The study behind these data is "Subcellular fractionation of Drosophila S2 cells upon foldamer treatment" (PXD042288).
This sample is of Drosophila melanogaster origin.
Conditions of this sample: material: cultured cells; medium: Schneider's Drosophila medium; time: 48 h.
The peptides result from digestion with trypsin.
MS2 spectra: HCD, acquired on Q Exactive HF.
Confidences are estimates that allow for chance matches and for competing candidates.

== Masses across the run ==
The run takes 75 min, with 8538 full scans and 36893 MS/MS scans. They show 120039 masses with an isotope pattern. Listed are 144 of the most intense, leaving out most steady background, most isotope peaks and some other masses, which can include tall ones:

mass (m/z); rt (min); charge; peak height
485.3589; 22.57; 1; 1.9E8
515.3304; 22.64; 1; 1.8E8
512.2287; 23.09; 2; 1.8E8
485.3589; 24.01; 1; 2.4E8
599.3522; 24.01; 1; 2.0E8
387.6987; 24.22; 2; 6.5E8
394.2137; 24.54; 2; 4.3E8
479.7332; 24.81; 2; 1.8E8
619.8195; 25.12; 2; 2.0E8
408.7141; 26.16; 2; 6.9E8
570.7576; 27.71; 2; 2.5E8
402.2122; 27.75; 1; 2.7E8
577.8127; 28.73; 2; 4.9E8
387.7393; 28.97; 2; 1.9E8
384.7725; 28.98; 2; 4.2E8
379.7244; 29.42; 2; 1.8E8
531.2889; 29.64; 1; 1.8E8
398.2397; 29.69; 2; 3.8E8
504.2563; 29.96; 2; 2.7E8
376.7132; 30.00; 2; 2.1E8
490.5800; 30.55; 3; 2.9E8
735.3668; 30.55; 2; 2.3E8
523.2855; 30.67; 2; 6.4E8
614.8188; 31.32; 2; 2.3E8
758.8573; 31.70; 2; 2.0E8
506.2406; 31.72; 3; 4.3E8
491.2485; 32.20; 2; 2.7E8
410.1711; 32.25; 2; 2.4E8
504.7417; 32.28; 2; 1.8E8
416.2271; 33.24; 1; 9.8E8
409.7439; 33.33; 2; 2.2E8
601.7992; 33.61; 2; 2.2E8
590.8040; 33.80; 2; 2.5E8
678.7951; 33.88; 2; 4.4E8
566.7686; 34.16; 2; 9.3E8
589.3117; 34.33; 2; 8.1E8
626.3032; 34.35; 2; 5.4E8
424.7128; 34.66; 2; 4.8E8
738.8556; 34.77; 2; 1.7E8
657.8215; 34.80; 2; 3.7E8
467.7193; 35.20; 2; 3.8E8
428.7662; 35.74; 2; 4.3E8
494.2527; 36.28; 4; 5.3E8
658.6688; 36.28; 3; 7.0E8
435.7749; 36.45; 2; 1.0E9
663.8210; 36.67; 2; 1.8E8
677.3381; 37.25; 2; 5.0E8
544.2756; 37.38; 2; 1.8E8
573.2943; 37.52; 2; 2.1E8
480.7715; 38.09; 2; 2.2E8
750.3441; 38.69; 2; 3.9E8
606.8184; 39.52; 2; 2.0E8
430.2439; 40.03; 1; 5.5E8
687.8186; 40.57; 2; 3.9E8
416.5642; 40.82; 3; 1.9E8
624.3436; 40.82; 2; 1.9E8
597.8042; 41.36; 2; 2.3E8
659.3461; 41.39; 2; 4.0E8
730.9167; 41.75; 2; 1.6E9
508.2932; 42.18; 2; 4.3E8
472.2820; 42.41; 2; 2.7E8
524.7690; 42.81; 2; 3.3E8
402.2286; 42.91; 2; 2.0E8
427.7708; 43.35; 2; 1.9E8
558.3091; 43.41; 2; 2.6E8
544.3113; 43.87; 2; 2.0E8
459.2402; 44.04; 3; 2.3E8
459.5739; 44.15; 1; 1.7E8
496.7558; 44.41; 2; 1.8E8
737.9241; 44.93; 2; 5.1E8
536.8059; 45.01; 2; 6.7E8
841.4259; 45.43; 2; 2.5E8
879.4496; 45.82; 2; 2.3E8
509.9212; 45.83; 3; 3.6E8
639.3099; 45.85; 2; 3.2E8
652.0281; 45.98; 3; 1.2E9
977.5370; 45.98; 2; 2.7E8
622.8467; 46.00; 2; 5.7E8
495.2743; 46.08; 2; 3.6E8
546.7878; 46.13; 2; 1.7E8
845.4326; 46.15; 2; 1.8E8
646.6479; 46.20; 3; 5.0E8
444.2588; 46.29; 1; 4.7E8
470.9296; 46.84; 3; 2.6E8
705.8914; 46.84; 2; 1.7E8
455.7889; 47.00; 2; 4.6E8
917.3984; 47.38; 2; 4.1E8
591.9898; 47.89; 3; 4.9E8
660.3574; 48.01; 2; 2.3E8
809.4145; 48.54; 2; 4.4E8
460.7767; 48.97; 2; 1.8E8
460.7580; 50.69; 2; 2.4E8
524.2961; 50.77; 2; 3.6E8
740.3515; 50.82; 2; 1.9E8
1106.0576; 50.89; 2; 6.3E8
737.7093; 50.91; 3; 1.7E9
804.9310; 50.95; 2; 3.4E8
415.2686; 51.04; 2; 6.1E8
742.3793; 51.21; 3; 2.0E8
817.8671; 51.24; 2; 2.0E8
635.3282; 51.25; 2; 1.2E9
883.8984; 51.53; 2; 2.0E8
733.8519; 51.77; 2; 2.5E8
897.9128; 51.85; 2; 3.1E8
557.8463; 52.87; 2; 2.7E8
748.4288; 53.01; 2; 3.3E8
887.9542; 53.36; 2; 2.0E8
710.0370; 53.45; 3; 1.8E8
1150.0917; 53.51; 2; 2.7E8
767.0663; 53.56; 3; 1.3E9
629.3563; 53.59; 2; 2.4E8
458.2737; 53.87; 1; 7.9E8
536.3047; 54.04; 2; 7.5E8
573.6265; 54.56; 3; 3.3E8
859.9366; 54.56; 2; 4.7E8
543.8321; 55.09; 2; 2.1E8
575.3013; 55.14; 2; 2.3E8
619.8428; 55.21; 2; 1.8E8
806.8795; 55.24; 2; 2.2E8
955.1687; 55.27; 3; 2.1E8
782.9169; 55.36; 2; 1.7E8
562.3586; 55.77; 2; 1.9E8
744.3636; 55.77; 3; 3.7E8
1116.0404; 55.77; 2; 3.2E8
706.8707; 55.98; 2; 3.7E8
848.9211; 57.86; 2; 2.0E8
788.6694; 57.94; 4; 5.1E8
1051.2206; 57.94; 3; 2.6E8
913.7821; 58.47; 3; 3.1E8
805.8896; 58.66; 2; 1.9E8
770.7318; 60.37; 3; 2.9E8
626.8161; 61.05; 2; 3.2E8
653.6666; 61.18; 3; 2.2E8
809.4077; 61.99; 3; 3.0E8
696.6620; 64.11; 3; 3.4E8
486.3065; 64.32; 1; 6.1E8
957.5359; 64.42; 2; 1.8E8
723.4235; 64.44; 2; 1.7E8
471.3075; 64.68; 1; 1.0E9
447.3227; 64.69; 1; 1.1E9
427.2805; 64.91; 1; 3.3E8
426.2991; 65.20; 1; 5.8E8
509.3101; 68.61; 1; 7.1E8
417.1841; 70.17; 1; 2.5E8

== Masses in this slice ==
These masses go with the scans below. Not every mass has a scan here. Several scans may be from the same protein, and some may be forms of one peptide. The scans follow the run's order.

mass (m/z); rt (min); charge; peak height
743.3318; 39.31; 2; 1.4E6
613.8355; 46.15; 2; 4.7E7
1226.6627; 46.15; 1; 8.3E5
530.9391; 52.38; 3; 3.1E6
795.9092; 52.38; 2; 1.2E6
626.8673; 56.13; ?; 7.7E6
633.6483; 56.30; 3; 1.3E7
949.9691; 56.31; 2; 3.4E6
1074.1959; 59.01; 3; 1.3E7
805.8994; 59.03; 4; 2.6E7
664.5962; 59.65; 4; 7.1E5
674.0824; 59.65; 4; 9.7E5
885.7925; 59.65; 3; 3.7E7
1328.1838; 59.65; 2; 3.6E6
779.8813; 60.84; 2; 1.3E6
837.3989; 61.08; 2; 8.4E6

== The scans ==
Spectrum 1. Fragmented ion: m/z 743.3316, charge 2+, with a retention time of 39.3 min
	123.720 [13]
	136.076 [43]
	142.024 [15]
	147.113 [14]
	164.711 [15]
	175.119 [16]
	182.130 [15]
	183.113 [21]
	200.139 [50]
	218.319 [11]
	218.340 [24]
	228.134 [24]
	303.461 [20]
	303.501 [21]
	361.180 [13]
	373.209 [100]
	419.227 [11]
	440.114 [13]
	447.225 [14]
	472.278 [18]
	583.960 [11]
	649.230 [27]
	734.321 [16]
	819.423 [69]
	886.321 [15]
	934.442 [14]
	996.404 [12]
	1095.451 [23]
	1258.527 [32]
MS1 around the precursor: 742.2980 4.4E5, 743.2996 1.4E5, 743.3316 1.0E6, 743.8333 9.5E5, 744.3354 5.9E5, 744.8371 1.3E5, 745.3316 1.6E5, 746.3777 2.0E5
Ranked matches:
1. QVYC[+58.0055]DPSYVPEK 0.90
Source protein: Rab GDP dissociation inhibitor (Gdi, Q9VLB7)
Fragment assignments:
373.209 → y(3)
819.423 → y(7)
200.139 → a(2)
136.076 → imm(Y)
1258.527 → y(10)
649.230 → b(5)-18
228.134 → b(2)
1095.451 → y(9)
472.278 → y(4)
734.321 → precursor-18^2
147.113 → y(1)
447.225 → internal PSYV
934.442 → y(8)
440.114 → internal YC[+58.0055]D

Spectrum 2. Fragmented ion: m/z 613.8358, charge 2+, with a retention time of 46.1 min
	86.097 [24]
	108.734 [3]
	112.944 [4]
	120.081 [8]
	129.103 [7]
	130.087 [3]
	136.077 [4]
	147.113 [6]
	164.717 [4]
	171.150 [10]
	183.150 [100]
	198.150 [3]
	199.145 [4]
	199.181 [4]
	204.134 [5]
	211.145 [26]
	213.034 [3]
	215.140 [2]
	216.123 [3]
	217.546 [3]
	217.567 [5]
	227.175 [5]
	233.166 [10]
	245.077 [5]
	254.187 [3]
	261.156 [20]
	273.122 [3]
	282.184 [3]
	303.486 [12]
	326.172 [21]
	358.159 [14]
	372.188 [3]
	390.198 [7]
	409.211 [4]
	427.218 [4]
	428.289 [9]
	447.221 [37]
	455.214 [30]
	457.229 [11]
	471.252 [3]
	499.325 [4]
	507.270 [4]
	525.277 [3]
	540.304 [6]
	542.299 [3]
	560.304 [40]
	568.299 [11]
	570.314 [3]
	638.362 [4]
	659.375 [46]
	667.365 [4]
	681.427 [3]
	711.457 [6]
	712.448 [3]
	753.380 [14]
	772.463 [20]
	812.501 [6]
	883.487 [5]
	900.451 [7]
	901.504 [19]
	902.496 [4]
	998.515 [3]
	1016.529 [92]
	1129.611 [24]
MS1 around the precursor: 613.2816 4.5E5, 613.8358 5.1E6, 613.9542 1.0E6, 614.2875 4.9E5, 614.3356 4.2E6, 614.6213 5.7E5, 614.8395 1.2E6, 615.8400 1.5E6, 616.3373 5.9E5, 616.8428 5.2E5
Ranked matches:
1. PIDEIVLGEGGK 0.99
Source protein: Rab GDP dissociation inhibitor (Gdi, Q9VLB7)
Fragment assignments:
183.150 → a(2)
1016.529 → y(10)
659.375 → y(7)
560.304 → y(6)
447.221 → y(5)
455.214 → b(4)
211.145 → b(2)
1129.611 → y(11)
86.097 → imm(L/I)
326.172 → b(3)
772.463 → y(8)
261.156 → y(3)
901.504 → y(9)
358.159 → internal IDE
457.229 → internal DEIV
568.299 → b(5)
129.103 → y(1)-18
390.198 → y(4)
147.113 → y(1)
540.304 → a(5)
245.077 → internal DE
204.134 → y(2)
883.487 → y(9)-18
427.218 → a(4)
667.365 → b(6)
372.188 → y(4)-18
130.087 → y(1)-17
542.299 → y(6)-18
998.515 → y(10)-18

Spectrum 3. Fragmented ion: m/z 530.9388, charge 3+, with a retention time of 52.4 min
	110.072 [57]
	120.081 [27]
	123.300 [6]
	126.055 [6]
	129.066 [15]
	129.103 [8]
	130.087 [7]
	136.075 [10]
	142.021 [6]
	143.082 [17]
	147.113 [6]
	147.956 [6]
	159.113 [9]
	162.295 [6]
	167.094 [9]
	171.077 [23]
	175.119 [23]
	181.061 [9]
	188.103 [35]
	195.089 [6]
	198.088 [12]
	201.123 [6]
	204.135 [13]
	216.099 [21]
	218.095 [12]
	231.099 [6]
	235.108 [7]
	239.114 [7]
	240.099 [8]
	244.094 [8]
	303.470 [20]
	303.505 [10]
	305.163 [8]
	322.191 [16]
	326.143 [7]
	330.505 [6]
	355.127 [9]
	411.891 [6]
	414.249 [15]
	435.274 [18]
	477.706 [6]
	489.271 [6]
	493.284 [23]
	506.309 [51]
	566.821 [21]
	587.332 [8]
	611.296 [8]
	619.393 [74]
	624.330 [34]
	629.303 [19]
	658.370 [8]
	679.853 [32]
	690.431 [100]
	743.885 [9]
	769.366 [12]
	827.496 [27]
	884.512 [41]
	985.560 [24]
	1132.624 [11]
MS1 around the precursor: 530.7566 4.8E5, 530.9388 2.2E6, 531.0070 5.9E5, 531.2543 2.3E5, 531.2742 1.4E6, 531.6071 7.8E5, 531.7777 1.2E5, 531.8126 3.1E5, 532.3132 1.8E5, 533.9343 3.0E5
Ranked matches:
1. NTQDFTGHALALFR 0.99
Source protein: Rab GDP dissociation inhibitor (Gdi, Q9VLB7)
Fragment assignments:
690.431 → y(6)
619.393 → y(5)
110.072 → imm(H)
506.309 → y(4)
884.512 → y(8)
188.103 → a(2)
624.330 → y(11)^2
679.853 → y(12)-17^2
827.496 → y(7)
120.081 → imm(F)
985.560 → y(9)
175.119 → y(1)
493.284 → y(9)^2
566.821 → y(10)^2
216.099 → b(2)
435.274 → y(3)
322.191 → y(2)
414.249 → y(7)^2
198.088 → b(2)-18
1132.624 → y(10)
167.094 → internal GH-28
305.163 → y(2)-17
244.094 → internal QD
326.143 → b(3)-18
477.706 → b(9)-18^2
195.089 → internal GH

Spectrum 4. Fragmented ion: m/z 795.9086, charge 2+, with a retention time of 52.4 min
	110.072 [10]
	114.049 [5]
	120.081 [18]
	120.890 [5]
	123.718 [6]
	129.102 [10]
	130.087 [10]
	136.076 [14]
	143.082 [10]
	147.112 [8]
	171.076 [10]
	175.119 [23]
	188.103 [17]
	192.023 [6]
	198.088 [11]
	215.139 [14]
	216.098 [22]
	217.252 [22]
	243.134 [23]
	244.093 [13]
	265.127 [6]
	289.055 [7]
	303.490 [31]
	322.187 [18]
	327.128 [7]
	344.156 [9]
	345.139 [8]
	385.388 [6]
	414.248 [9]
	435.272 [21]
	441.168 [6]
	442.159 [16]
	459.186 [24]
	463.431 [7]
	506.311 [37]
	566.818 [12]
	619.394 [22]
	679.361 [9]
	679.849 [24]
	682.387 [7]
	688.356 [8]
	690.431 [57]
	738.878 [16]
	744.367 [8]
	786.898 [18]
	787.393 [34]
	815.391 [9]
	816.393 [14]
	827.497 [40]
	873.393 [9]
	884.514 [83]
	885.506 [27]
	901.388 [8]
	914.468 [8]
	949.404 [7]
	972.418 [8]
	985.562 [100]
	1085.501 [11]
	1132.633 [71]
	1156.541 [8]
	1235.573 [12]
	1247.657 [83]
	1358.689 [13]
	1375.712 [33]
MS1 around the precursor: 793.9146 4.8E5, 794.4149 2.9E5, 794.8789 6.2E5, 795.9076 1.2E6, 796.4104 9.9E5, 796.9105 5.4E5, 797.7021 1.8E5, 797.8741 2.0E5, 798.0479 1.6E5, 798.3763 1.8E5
Same neutral mass as scan 3, at another charge and at about the same time. The peaks in common include that scan's y(5), y(6), y(7), y(7)^2, y(8), y(9), y(10) and y(10)^2.
Ranked matches:
1. NTQDFTGHALALFR 0.99
Source protein: Rab GDP dissociation inhibitor (Gdi, Q9VLB7)
Fragment assignments:
985.562 → y(9)
884.514 → y(8)
1247.657 → y(11)
1132.633 → y(10)
690.431 → y(6)
827.497 → y(7)
506.311 → y(4)
787.393 → precursor-17^2
1375.712 → y(12)
679.849 → y(12)-17^2
459.186 → b(4)
175.119 → y(1)
619.394 → y(5)
216.098 → b(2)
435.272 → y(3)
322.187 → y(2)
120.081 → imm(F)
786.898 → precursor-18^2
188.103 → a(2)
738.878 → y(13)^2
442.159 → b(4)-17
244.093 → internal QD
1358.689 → y(12)-17
566.818 → y(10)^2
198.088 → b(2)-18
1085.501 → b(10)
110.072 → imm(H)
344.156 → b(3)
679.361 → y(12)-18^2
414.248 → y(7)^2
901.388 → b(8)
972.418 → b(9)
688.356 → y(12)^2
1156.541 → b(11)
345.139 → internal TQD
327.128 → b(3)-17
441.168 → b(4)-18

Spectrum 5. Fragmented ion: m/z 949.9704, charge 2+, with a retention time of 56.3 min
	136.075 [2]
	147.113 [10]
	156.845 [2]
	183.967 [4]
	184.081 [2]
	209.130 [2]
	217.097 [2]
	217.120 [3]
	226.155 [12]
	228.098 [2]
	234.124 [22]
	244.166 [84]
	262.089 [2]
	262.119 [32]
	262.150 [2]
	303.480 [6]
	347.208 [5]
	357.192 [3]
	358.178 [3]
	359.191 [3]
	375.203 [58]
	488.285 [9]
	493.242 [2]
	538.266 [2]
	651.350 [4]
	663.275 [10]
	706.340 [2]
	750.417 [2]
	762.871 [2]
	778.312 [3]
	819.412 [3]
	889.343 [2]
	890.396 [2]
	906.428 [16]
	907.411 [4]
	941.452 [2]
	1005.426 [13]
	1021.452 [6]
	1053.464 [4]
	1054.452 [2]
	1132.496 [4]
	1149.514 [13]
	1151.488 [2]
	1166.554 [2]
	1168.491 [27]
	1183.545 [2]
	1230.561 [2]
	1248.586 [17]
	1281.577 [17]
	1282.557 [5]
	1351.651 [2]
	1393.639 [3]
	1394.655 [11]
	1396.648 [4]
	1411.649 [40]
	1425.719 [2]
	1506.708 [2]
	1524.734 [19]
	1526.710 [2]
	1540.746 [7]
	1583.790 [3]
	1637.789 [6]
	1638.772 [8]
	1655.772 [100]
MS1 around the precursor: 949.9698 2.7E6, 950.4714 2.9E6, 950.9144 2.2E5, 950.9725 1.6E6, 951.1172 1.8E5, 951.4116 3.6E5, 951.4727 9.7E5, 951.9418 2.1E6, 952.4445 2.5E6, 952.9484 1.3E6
Ranked matches:
1. NFLIYVQDFREDDPK 0.99
Source protein: Rab GDP dissociation inhibitor (Gdi, Q9VLB7)
Fragment assignments:
1655.772 → b(13)
244.166 → y(2)
375.203 → b(3)
1411.649 → y(11)
262.119 → b(2)
234.124 → a(2)
1524.734 → y(12)
1248.586 → y(10)
906.428 → y(7)
1149.514 → y(9)
226.155 → y(2)-18
147.113 → y(1)
488.285 → b(4)
1540.746 → b(12)
1021.452 → y(8)
347.208 → a(3)
651.350 → b(5)
1132.496 → y(9)-17
357.192 → b(3)-18
1393.639 → y(11)-18
358.178 → b(3)-17
819.412 → y(13)^2
359.191 → y(3)
941.452 → precursor-17^2
1425.719 → b(11)
762.871 → y(12)^2
750.417 → b(6)
136.075 → imm(Y)

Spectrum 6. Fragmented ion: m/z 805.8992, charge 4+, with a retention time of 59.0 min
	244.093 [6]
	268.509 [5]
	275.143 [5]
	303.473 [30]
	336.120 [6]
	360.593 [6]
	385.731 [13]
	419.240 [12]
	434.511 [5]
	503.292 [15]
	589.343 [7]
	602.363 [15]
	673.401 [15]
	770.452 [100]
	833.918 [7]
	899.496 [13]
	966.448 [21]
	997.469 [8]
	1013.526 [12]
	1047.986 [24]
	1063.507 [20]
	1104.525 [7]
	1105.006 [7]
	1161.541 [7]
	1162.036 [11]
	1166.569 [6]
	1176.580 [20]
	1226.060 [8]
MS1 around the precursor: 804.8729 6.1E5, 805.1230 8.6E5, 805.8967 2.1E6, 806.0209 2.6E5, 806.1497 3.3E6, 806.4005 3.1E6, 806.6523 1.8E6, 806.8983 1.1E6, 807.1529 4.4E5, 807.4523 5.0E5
Ranked matches:
1. NTQDFTGHALALFRDDEYLNEPAVNTIR 0.90
Source protein: Rab GDP dissociation inhibitor (Gdi, Q9VLB7)
Fragment assignments:
770.452 → y(7)
1047.986 → b(18)^2
966.448 → b(17)^2
602.363 → y(5)
673.401 → y(6)
503.292 → y(4)
385.731 → y(7)^2
899.496 → y(8)
1013.526 → y(9)
1162.036 → b(20)^2+i
1226.060 → b(21)^2
1104.525 → b(19)^2
1161.541 → b(20)^2
244.093 → internal QD
Apparently also in the isolation window: DYGVLDEETGIPFR [z=2] - b(3) 336.120, y(3) 419.240, y(5) 589.343, y(9) 1063.507

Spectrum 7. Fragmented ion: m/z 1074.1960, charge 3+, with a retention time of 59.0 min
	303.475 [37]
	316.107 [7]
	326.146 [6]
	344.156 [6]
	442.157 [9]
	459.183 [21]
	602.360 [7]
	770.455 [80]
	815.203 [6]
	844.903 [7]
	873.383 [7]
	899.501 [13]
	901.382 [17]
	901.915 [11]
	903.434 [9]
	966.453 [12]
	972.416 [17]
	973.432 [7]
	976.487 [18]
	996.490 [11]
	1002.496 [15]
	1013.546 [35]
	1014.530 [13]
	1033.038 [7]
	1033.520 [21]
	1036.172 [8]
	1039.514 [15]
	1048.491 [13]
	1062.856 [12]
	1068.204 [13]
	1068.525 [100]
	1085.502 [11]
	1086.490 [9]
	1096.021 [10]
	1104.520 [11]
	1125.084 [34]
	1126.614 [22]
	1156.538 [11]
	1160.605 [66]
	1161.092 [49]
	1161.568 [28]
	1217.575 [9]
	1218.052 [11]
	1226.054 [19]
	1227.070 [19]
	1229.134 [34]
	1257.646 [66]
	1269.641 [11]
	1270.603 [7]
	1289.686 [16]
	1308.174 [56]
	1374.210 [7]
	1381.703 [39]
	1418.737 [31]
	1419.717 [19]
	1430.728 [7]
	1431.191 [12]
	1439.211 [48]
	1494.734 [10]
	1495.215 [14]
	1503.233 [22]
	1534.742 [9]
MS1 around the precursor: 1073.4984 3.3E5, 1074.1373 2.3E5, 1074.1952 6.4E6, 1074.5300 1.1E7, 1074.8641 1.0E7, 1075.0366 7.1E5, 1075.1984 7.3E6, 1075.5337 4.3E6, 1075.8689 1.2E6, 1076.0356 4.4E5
Same neutral mass as scan 6, at another charge and at about the same time. The peaks in common include scan 6's b(17)^2, b(19)^2, b(21)^2, y(5), y(7), y(8) and y(9).
Ranked matches:
1. NTQDFTGHALALFRDDEYLNEPAVNTIR 0.99
Source protein: Rab GDP dissociation inhibitor (Gdi, Q9VLB7)
Fragment assignments:
1068.525 → y(18)^2
770.455 → y(7)
1160.605 → y(20)^2
1257.646 → y(22)^2
1308.174 → y(23)^2
1439.211 → y(25)^2
1381.703 → y(24)^2
1013.546 → y(9)
1229.134 → y(21)^2
1125.084 → y(19)^2
1418.737 → y(12)
1126.614 → y(10)
1503.233 → y(26)^2
459.183 → b(4)
1226.054 → b(21)^2
976.487 → y(16)^2
972.416 → b(9)
901.382 → b(8)
1289.686 → y(11)
1002.496 → y(26)^3
1068.204 → precursor-18^3
899.501 → y(8)
966.453 → b(17)^2
1156.538 → b(11)
1085.502 → b(10)
901.915 → b(16)^2
1104.520 → b(19)^2
1269.641 → b(12)
1494.734 → y(26)-17^2
1096.021 → b(19)-17^2
442.157 → b(4)-17
1217.575 → b(21)-17^2
1033.038 → y(17)^2
873.383 → a(8)
602.360 → y(5)
326.146 → b(3)-18
344.156 → b(3)

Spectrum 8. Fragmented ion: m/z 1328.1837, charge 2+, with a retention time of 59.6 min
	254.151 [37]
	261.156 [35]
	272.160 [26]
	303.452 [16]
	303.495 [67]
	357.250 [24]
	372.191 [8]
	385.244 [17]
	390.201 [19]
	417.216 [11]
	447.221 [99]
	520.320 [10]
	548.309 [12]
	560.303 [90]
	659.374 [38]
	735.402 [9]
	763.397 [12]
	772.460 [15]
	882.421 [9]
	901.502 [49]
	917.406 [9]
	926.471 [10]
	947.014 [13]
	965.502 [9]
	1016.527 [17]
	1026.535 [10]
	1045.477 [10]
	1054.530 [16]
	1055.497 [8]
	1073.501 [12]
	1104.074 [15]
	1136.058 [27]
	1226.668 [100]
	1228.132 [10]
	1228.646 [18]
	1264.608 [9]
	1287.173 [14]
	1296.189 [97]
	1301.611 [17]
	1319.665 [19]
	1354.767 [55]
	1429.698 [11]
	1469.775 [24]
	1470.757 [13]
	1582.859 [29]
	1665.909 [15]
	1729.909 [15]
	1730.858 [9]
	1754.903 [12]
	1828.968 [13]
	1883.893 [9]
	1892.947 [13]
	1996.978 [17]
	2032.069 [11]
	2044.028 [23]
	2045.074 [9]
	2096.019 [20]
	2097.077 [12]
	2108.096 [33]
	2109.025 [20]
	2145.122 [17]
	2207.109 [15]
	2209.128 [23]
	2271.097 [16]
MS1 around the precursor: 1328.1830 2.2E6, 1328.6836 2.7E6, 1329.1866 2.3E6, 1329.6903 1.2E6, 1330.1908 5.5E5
Against scan 2, the neutral mass is about 1428.70 Da heavier. Recurring here: that scan's y(3), y(4), y(5), y(6), y(7), y(8), y(9) and y(10). Moved by the same mass: that scan's b(4) to 1883.893 (b(17) here), b(5) to 1996.978 (b(18) here).
Ranked matches:
1. LSAIYGGTYM(ox)LDKPIDEIVLGEGGK 0.99
Source protein: Rab GDP dissociation inhibitor (Gdi, Q9VLB7)
Fragment assignments:
1226.668 → y(12)
447.221 → y(5)
1296.189 → precursor-64^2
560.303 → y(6)
1354.767 → y(13)
901.502 → y(9)
659.374 → y(7)
254.151 → b(3)-18
261.156 → y(3)
2108.096 → y(20)
1582.859 → y(15)
1136.058 → y(21)^2
272.160 → b(3)
1469.775 → y(14)
357.250 → a(4)
2209.128 → b(20)
390.201 → y(4)
1319.665 → precursor-17^2
1301.611 → b(12)
1996.978 → b(18)
1016.527 → y(10)
385.244 → b(4)
2271.097 → y(21)
1054.530 → y(20)^2
1729.909 → y(16)
1665.909 → y(16)-64
1104.074 → y(21)-64^2
772.460 → y(8)
1892.947 → y(17)
1828.968 → y(17)-64
548.309 → b(5)
763.397 → b(8)
1073.501 → b(10)
1429.698 → b(13)
2032.069 → b(19)-64
1228.132 → y(23)^2
926.471 → b(9)
1883.893 → b(17)
735.402 → y(14)^2
1055.497 → b(10)-18
372.191 → y(4)-18

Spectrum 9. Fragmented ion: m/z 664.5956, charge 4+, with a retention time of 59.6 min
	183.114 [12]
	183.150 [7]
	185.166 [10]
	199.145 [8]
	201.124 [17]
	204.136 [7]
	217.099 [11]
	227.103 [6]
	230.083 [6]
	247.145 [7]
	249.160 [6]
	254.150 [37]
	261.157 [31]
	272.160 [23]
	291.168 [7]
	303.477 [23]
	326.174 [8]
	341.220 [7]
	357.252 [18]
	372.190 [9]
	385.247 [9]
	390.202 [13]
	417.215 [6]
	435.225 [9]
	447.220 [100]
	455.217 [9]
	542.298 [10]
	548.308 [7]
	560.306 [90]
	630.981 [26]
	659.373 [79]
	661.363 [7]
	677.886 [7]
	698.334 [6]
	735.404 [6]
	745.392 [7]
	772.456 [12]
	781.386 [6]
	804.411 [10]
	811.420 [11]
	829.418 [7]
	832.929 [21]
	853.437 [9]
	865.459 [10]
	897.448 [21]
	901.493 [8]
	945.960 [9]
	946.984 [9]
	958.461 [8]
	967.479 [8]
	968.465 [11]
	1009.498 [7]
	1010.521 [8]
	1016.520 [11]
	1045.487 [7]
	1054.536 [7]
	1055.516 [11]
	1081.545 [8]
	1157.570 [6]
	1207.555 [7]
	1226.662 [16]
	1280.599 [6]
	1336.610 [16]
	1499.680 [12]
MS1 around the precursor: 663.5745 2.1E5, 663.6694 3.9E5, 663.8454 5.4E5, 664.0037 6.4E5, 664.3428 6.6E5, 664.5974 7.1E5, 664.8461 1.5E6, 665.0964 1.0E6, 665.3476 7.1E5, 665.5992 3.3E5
Same neutral mass as scan 8, in a different charge state and at about the same time. The peaks in common include that scan's y(6), y(7), y(8), y(9), y(10), y(12), y(14)^2 and y(20)^2.
Ranked matches:
1. LSAIYGGTYM(ox)LDKPIDEIVLGEGGK 0.99
Source protein: Rab GDP dissociation inhibitor (Gdi, Q9VLB7)
Fragment assignments:
447.220 → y(5)
560.306 → y(6)
659.373 → y(7)
254.150 → b(3)-18
261.157 → y(3)
272.160 → b(3)
357.252 → a(4)
201.124 → b(2)
1226.662 → y(12)
390.202 → y(4)
772.456 → y(8)
183.114 → b(2)-18
1016.520 → y(10)
811.420 → b(15)-18^2
542.298 → y(6)-18
865.459 → y(16)^2
946.984 → y(17)^2
385.247 → b(4)
455.217 → internal PIDE
372.190 → y(4)-18
435.225 → internal SAIY
326.174 → internal PID
901.493 → y(9)
548.308 → b(5)
677.886 → y(13)^2
745.392 → b(8)-18
1009.498 → b(10)-64
1054.536 → y(20)^2
204.136 → y(2)
735.404 → y(14)^2

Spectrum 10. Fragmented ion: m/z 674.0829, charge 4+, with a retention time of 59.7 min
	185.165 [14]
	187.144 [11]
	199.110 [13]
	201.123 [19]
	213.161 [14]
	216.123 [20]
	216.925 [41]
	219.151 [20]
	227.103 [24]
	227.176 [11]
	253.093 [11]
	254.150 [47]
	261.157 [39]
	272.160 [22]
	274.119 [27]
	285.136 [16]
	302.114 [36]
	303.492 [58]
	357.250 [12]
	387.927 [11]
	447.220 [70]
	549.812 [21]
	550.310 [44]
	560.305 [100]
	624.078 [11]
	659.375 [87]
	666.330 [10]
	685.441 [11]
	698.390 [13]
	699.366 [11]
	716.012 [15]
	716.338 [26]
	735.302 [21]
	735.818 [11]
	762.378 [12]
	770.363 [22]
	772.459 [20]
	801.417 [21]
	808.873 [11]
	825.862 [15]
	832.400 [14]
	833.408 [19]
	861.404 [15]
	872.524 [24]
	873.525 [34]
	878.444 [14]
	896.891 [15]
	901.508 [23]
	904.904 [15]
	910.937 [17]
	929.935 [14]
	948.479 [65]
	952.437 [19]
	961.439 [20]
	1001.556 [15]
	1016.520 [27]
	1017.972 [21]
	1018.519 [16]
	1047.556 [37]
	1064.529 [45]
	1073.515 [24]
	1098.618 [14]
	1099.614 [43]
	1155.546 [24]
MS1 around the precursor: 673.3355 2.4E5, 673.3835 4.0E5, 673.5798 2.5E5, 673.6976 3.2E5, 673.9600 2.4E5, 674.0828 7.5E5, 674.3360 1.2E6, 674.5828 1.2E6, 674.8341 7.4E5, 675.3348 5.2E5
Against scan 9, this peptide measures about 37.95 Da heavier. Recurring here: scan 9's b(3), y(3), y(5), y(6), y(7), y(8), y(9) and y(10).
Ranked matches:
1. LSAIYGGTYM(ox)LDKPIDEIVLGEGGK and a calcium ion in place of two protons (+37.947 Da), position not fixed by the fragments 0.80
2. LSAIYGGTYMLDKP(ox)IDEIVLGEGGK + a calcium ion in place of two protons (+37.947 Da) (site open) 0.10
Too few site-determining ions to place the modification firmly.
Source protein: Rab GDP dissociation inhibitor (Gdi, Q9VLB7)
Fragment assignments, assuming the first:
560.305 → y(6)
659.375 → y(7)
447.220 → y(5)
254.150 → b(3)-18
261.157 → y(3)
1016.520 → y(10)
1073.515 → b(10)
901.508 → y(9)
770.363 → y(21)^3
272.160 → b(3)
1017.972 → b(18)^2
961.439 → b(17)^2
772.459 → y(8)
952.437 → b(17)-18^2
201.123 → b(2)
716.012 → y(20)^3

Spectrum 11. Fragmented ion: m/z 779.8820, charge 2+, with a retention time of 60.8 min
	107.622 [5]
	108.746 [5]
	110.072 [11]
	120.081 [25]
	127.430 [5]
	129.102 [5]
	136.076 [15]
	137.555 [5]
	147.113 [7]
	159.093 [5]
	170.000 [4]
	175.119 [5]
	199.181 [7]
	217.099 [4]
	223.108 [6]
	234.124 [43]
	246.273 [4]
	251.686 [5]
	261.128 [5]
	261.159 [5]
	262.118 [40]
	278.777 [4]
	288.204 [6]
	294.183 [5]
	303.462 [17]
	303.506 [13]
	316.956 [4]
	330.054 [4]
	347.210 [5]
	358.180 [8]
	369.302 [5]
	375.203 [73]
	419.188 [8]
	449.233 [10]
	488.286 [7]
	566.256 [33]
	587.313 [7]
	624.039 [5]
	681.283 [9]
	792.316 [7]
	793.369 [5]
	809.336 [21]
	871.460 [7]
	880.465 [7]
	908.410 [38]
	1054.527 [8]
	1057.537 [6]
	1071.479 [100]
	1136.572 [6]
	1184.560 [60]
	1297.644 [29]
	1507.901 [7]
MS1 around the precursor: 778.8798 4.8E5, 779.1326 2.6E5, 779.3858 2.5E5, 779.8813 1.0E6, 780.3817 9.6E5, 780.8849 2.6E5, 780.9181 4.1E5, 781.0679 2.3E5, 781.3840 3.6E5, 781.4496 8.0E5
Compared with scan 5, the neutral mass is about 340.18 Da lighter. Shared peaks include that scan's b(2), b(3) and b(4). Moved by the same mass: that scan's y(7) to 566.256 (y(4) here), y(8) to 681.283 (y(5) here), y(9) to 809.336 (y(6) here), y(10) to 908.410 (y(7) here), y(11) to 1071.479 (y(8) here).
Ranked matches:
1. NFLIYVQDFRED 0.99
Source protein: Rab GDP dissociation inhibitor (Gdi, Q9VLB7)
Fragment assignments:
1071.479 → y(8)
375.203 → b(3)
1184.560 → y(9)
234.124 → a(2)
262.118 → b(2)
908.410 → y(7)
566.256 → y(4)
1297.644 → y(10)
120.081 → imm(F)
809.336 → y(6)
136.076 → imm(Y)
681.283 → y(5)
419.188 → y(3)
358.180 → b(3)-17
488.286 → b(4)
792.316 → y(6)-17
261.159 → internal FL
347.210 → a(3)

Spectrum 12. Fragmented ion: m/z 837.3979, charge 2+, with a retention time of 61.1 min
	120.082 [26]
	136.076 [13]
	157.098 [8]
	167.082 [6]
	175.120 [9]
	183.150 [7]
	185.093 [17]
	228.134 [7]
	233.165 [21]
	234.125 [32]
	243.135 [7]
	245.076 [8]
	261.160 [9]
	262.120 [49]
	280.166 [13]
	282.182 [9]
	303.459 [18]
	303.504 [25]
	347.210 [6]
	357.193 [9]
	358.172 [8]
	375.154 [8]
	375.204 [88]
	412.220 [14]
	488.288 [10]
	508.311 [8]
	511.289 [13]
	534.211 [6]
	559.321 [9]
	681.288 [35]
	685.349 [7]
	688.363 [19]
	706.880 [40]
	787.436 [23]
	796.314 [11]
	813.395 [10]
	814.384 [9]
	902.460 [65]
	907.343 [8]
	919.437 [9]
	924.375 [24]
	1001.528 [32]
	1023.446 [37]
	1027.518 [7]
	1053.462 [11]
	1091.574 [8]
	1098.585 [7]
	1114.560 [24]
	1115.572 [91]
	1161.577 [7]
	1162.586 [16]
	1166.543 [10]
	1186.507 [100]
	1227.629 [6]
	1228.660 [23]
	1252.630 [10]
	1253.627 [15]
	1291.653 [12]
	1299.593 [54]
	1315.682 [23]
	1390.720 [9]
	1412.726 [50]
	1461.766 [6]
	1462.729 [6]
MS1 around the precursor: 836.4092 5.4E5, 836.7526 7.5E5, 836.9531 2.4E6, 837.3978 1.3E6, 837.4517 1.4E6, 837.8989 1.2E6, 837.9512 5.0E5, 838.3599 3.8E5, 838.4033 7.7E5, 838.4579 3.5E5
Relative to scan 11, the neutral mass is about 115.03 Da heavier. Recurring here: scan 11's b(2), b(3) and b(4). Shifted by that mass: scan 11's y(4) to 681.288 (y(5) here), y(5) to 796.314 (y(6) here), y(6) to 924.375 (y(7) here), y(7) to 1023.446 (y(8) here), y(8) to 1186.507 (y(9) here).
Ranked matches:
1. NFLIYVQDFREDD 0.99
Source protein: Rab GDP dissociation inhibitor (Gdi, Q9VLB7)
Fragment assignments:
1186.507 → y(9)
375.204 → b(3)
1299.593 → y(10)
262.120 → b(2)
1023.446 → y(8)
681.288 → y(5)
234.125 → a(2)
120.082 → imm(F)
924.375 → y(7)
233.165 → internal FL-28
136.076 → imm(Y)
796.314 → y(6)
488.288 → b(4)
357.193 → b(3)-18
261.160 → internal FL
245.076 → internal ED
907.343 → y(7)-17
228.134 → internal VQ
347.210 → a(3)

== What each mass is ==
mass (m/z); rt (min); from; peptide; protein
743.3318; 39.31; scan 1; QVYC[+58.0055]DPSYVPEK; Gdi
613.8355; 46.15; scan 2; PIDEIVLGEGGK; Gdi
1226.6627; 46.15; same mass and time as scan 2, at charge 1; PIDEIVLGEGGK; Gdi
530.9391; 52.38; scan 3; NTQDFTGHALALFR; Gdi
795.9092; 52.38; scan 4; NTQDFTGHALALFR; Gdi
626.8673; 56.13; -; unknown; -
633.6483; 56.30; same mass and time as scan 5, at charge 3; NFLIYVQDFREDDPK; Gdi
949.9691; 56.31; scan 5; NFLIYVQDFREDDPK; Gdi
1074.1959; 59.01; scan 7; NTQDFTGHALALFRDDEYLNEPAVNTIR; Gdi
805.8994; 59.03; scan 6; NTQDFTGHALALFRDDEYLNEPAVNTIR; Gdi
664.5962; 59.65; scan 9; LSAIYGGTYM(ox)LDKPIDEIVLGEGGK; Gdi
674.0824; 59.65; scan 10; LSAIYGGTYM(ox)LDKPIDEIVLGEGGK with a calcium ion in place of two protons (+37.947 Da) (unlocalised) (site uncertain); Gdi
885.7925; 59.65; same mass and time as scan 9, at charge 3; LSAIYGGTYM(ox)LDKPIDEIVLGEGGK; Gdi
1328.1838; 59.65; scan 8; LSAIYGGTYM(ox)LDKPIDEIVLGEGGK; Gdi
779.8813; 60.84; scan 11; NFLIYVQDFRED; Gdi
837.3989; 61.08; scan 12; NFLIYVQDFREDD; Gdi

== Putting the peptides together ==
- Scans 1, 2, 3, 4, 5, 6, 7, 8, 9, 10, 11 and 12: 8 peptides of Rab GDP dissociation inhibitor (Gdi, Q9VLB7). These scans cover residues 141-155, 179-206, 240-264 and 279-290 of its 443 residues.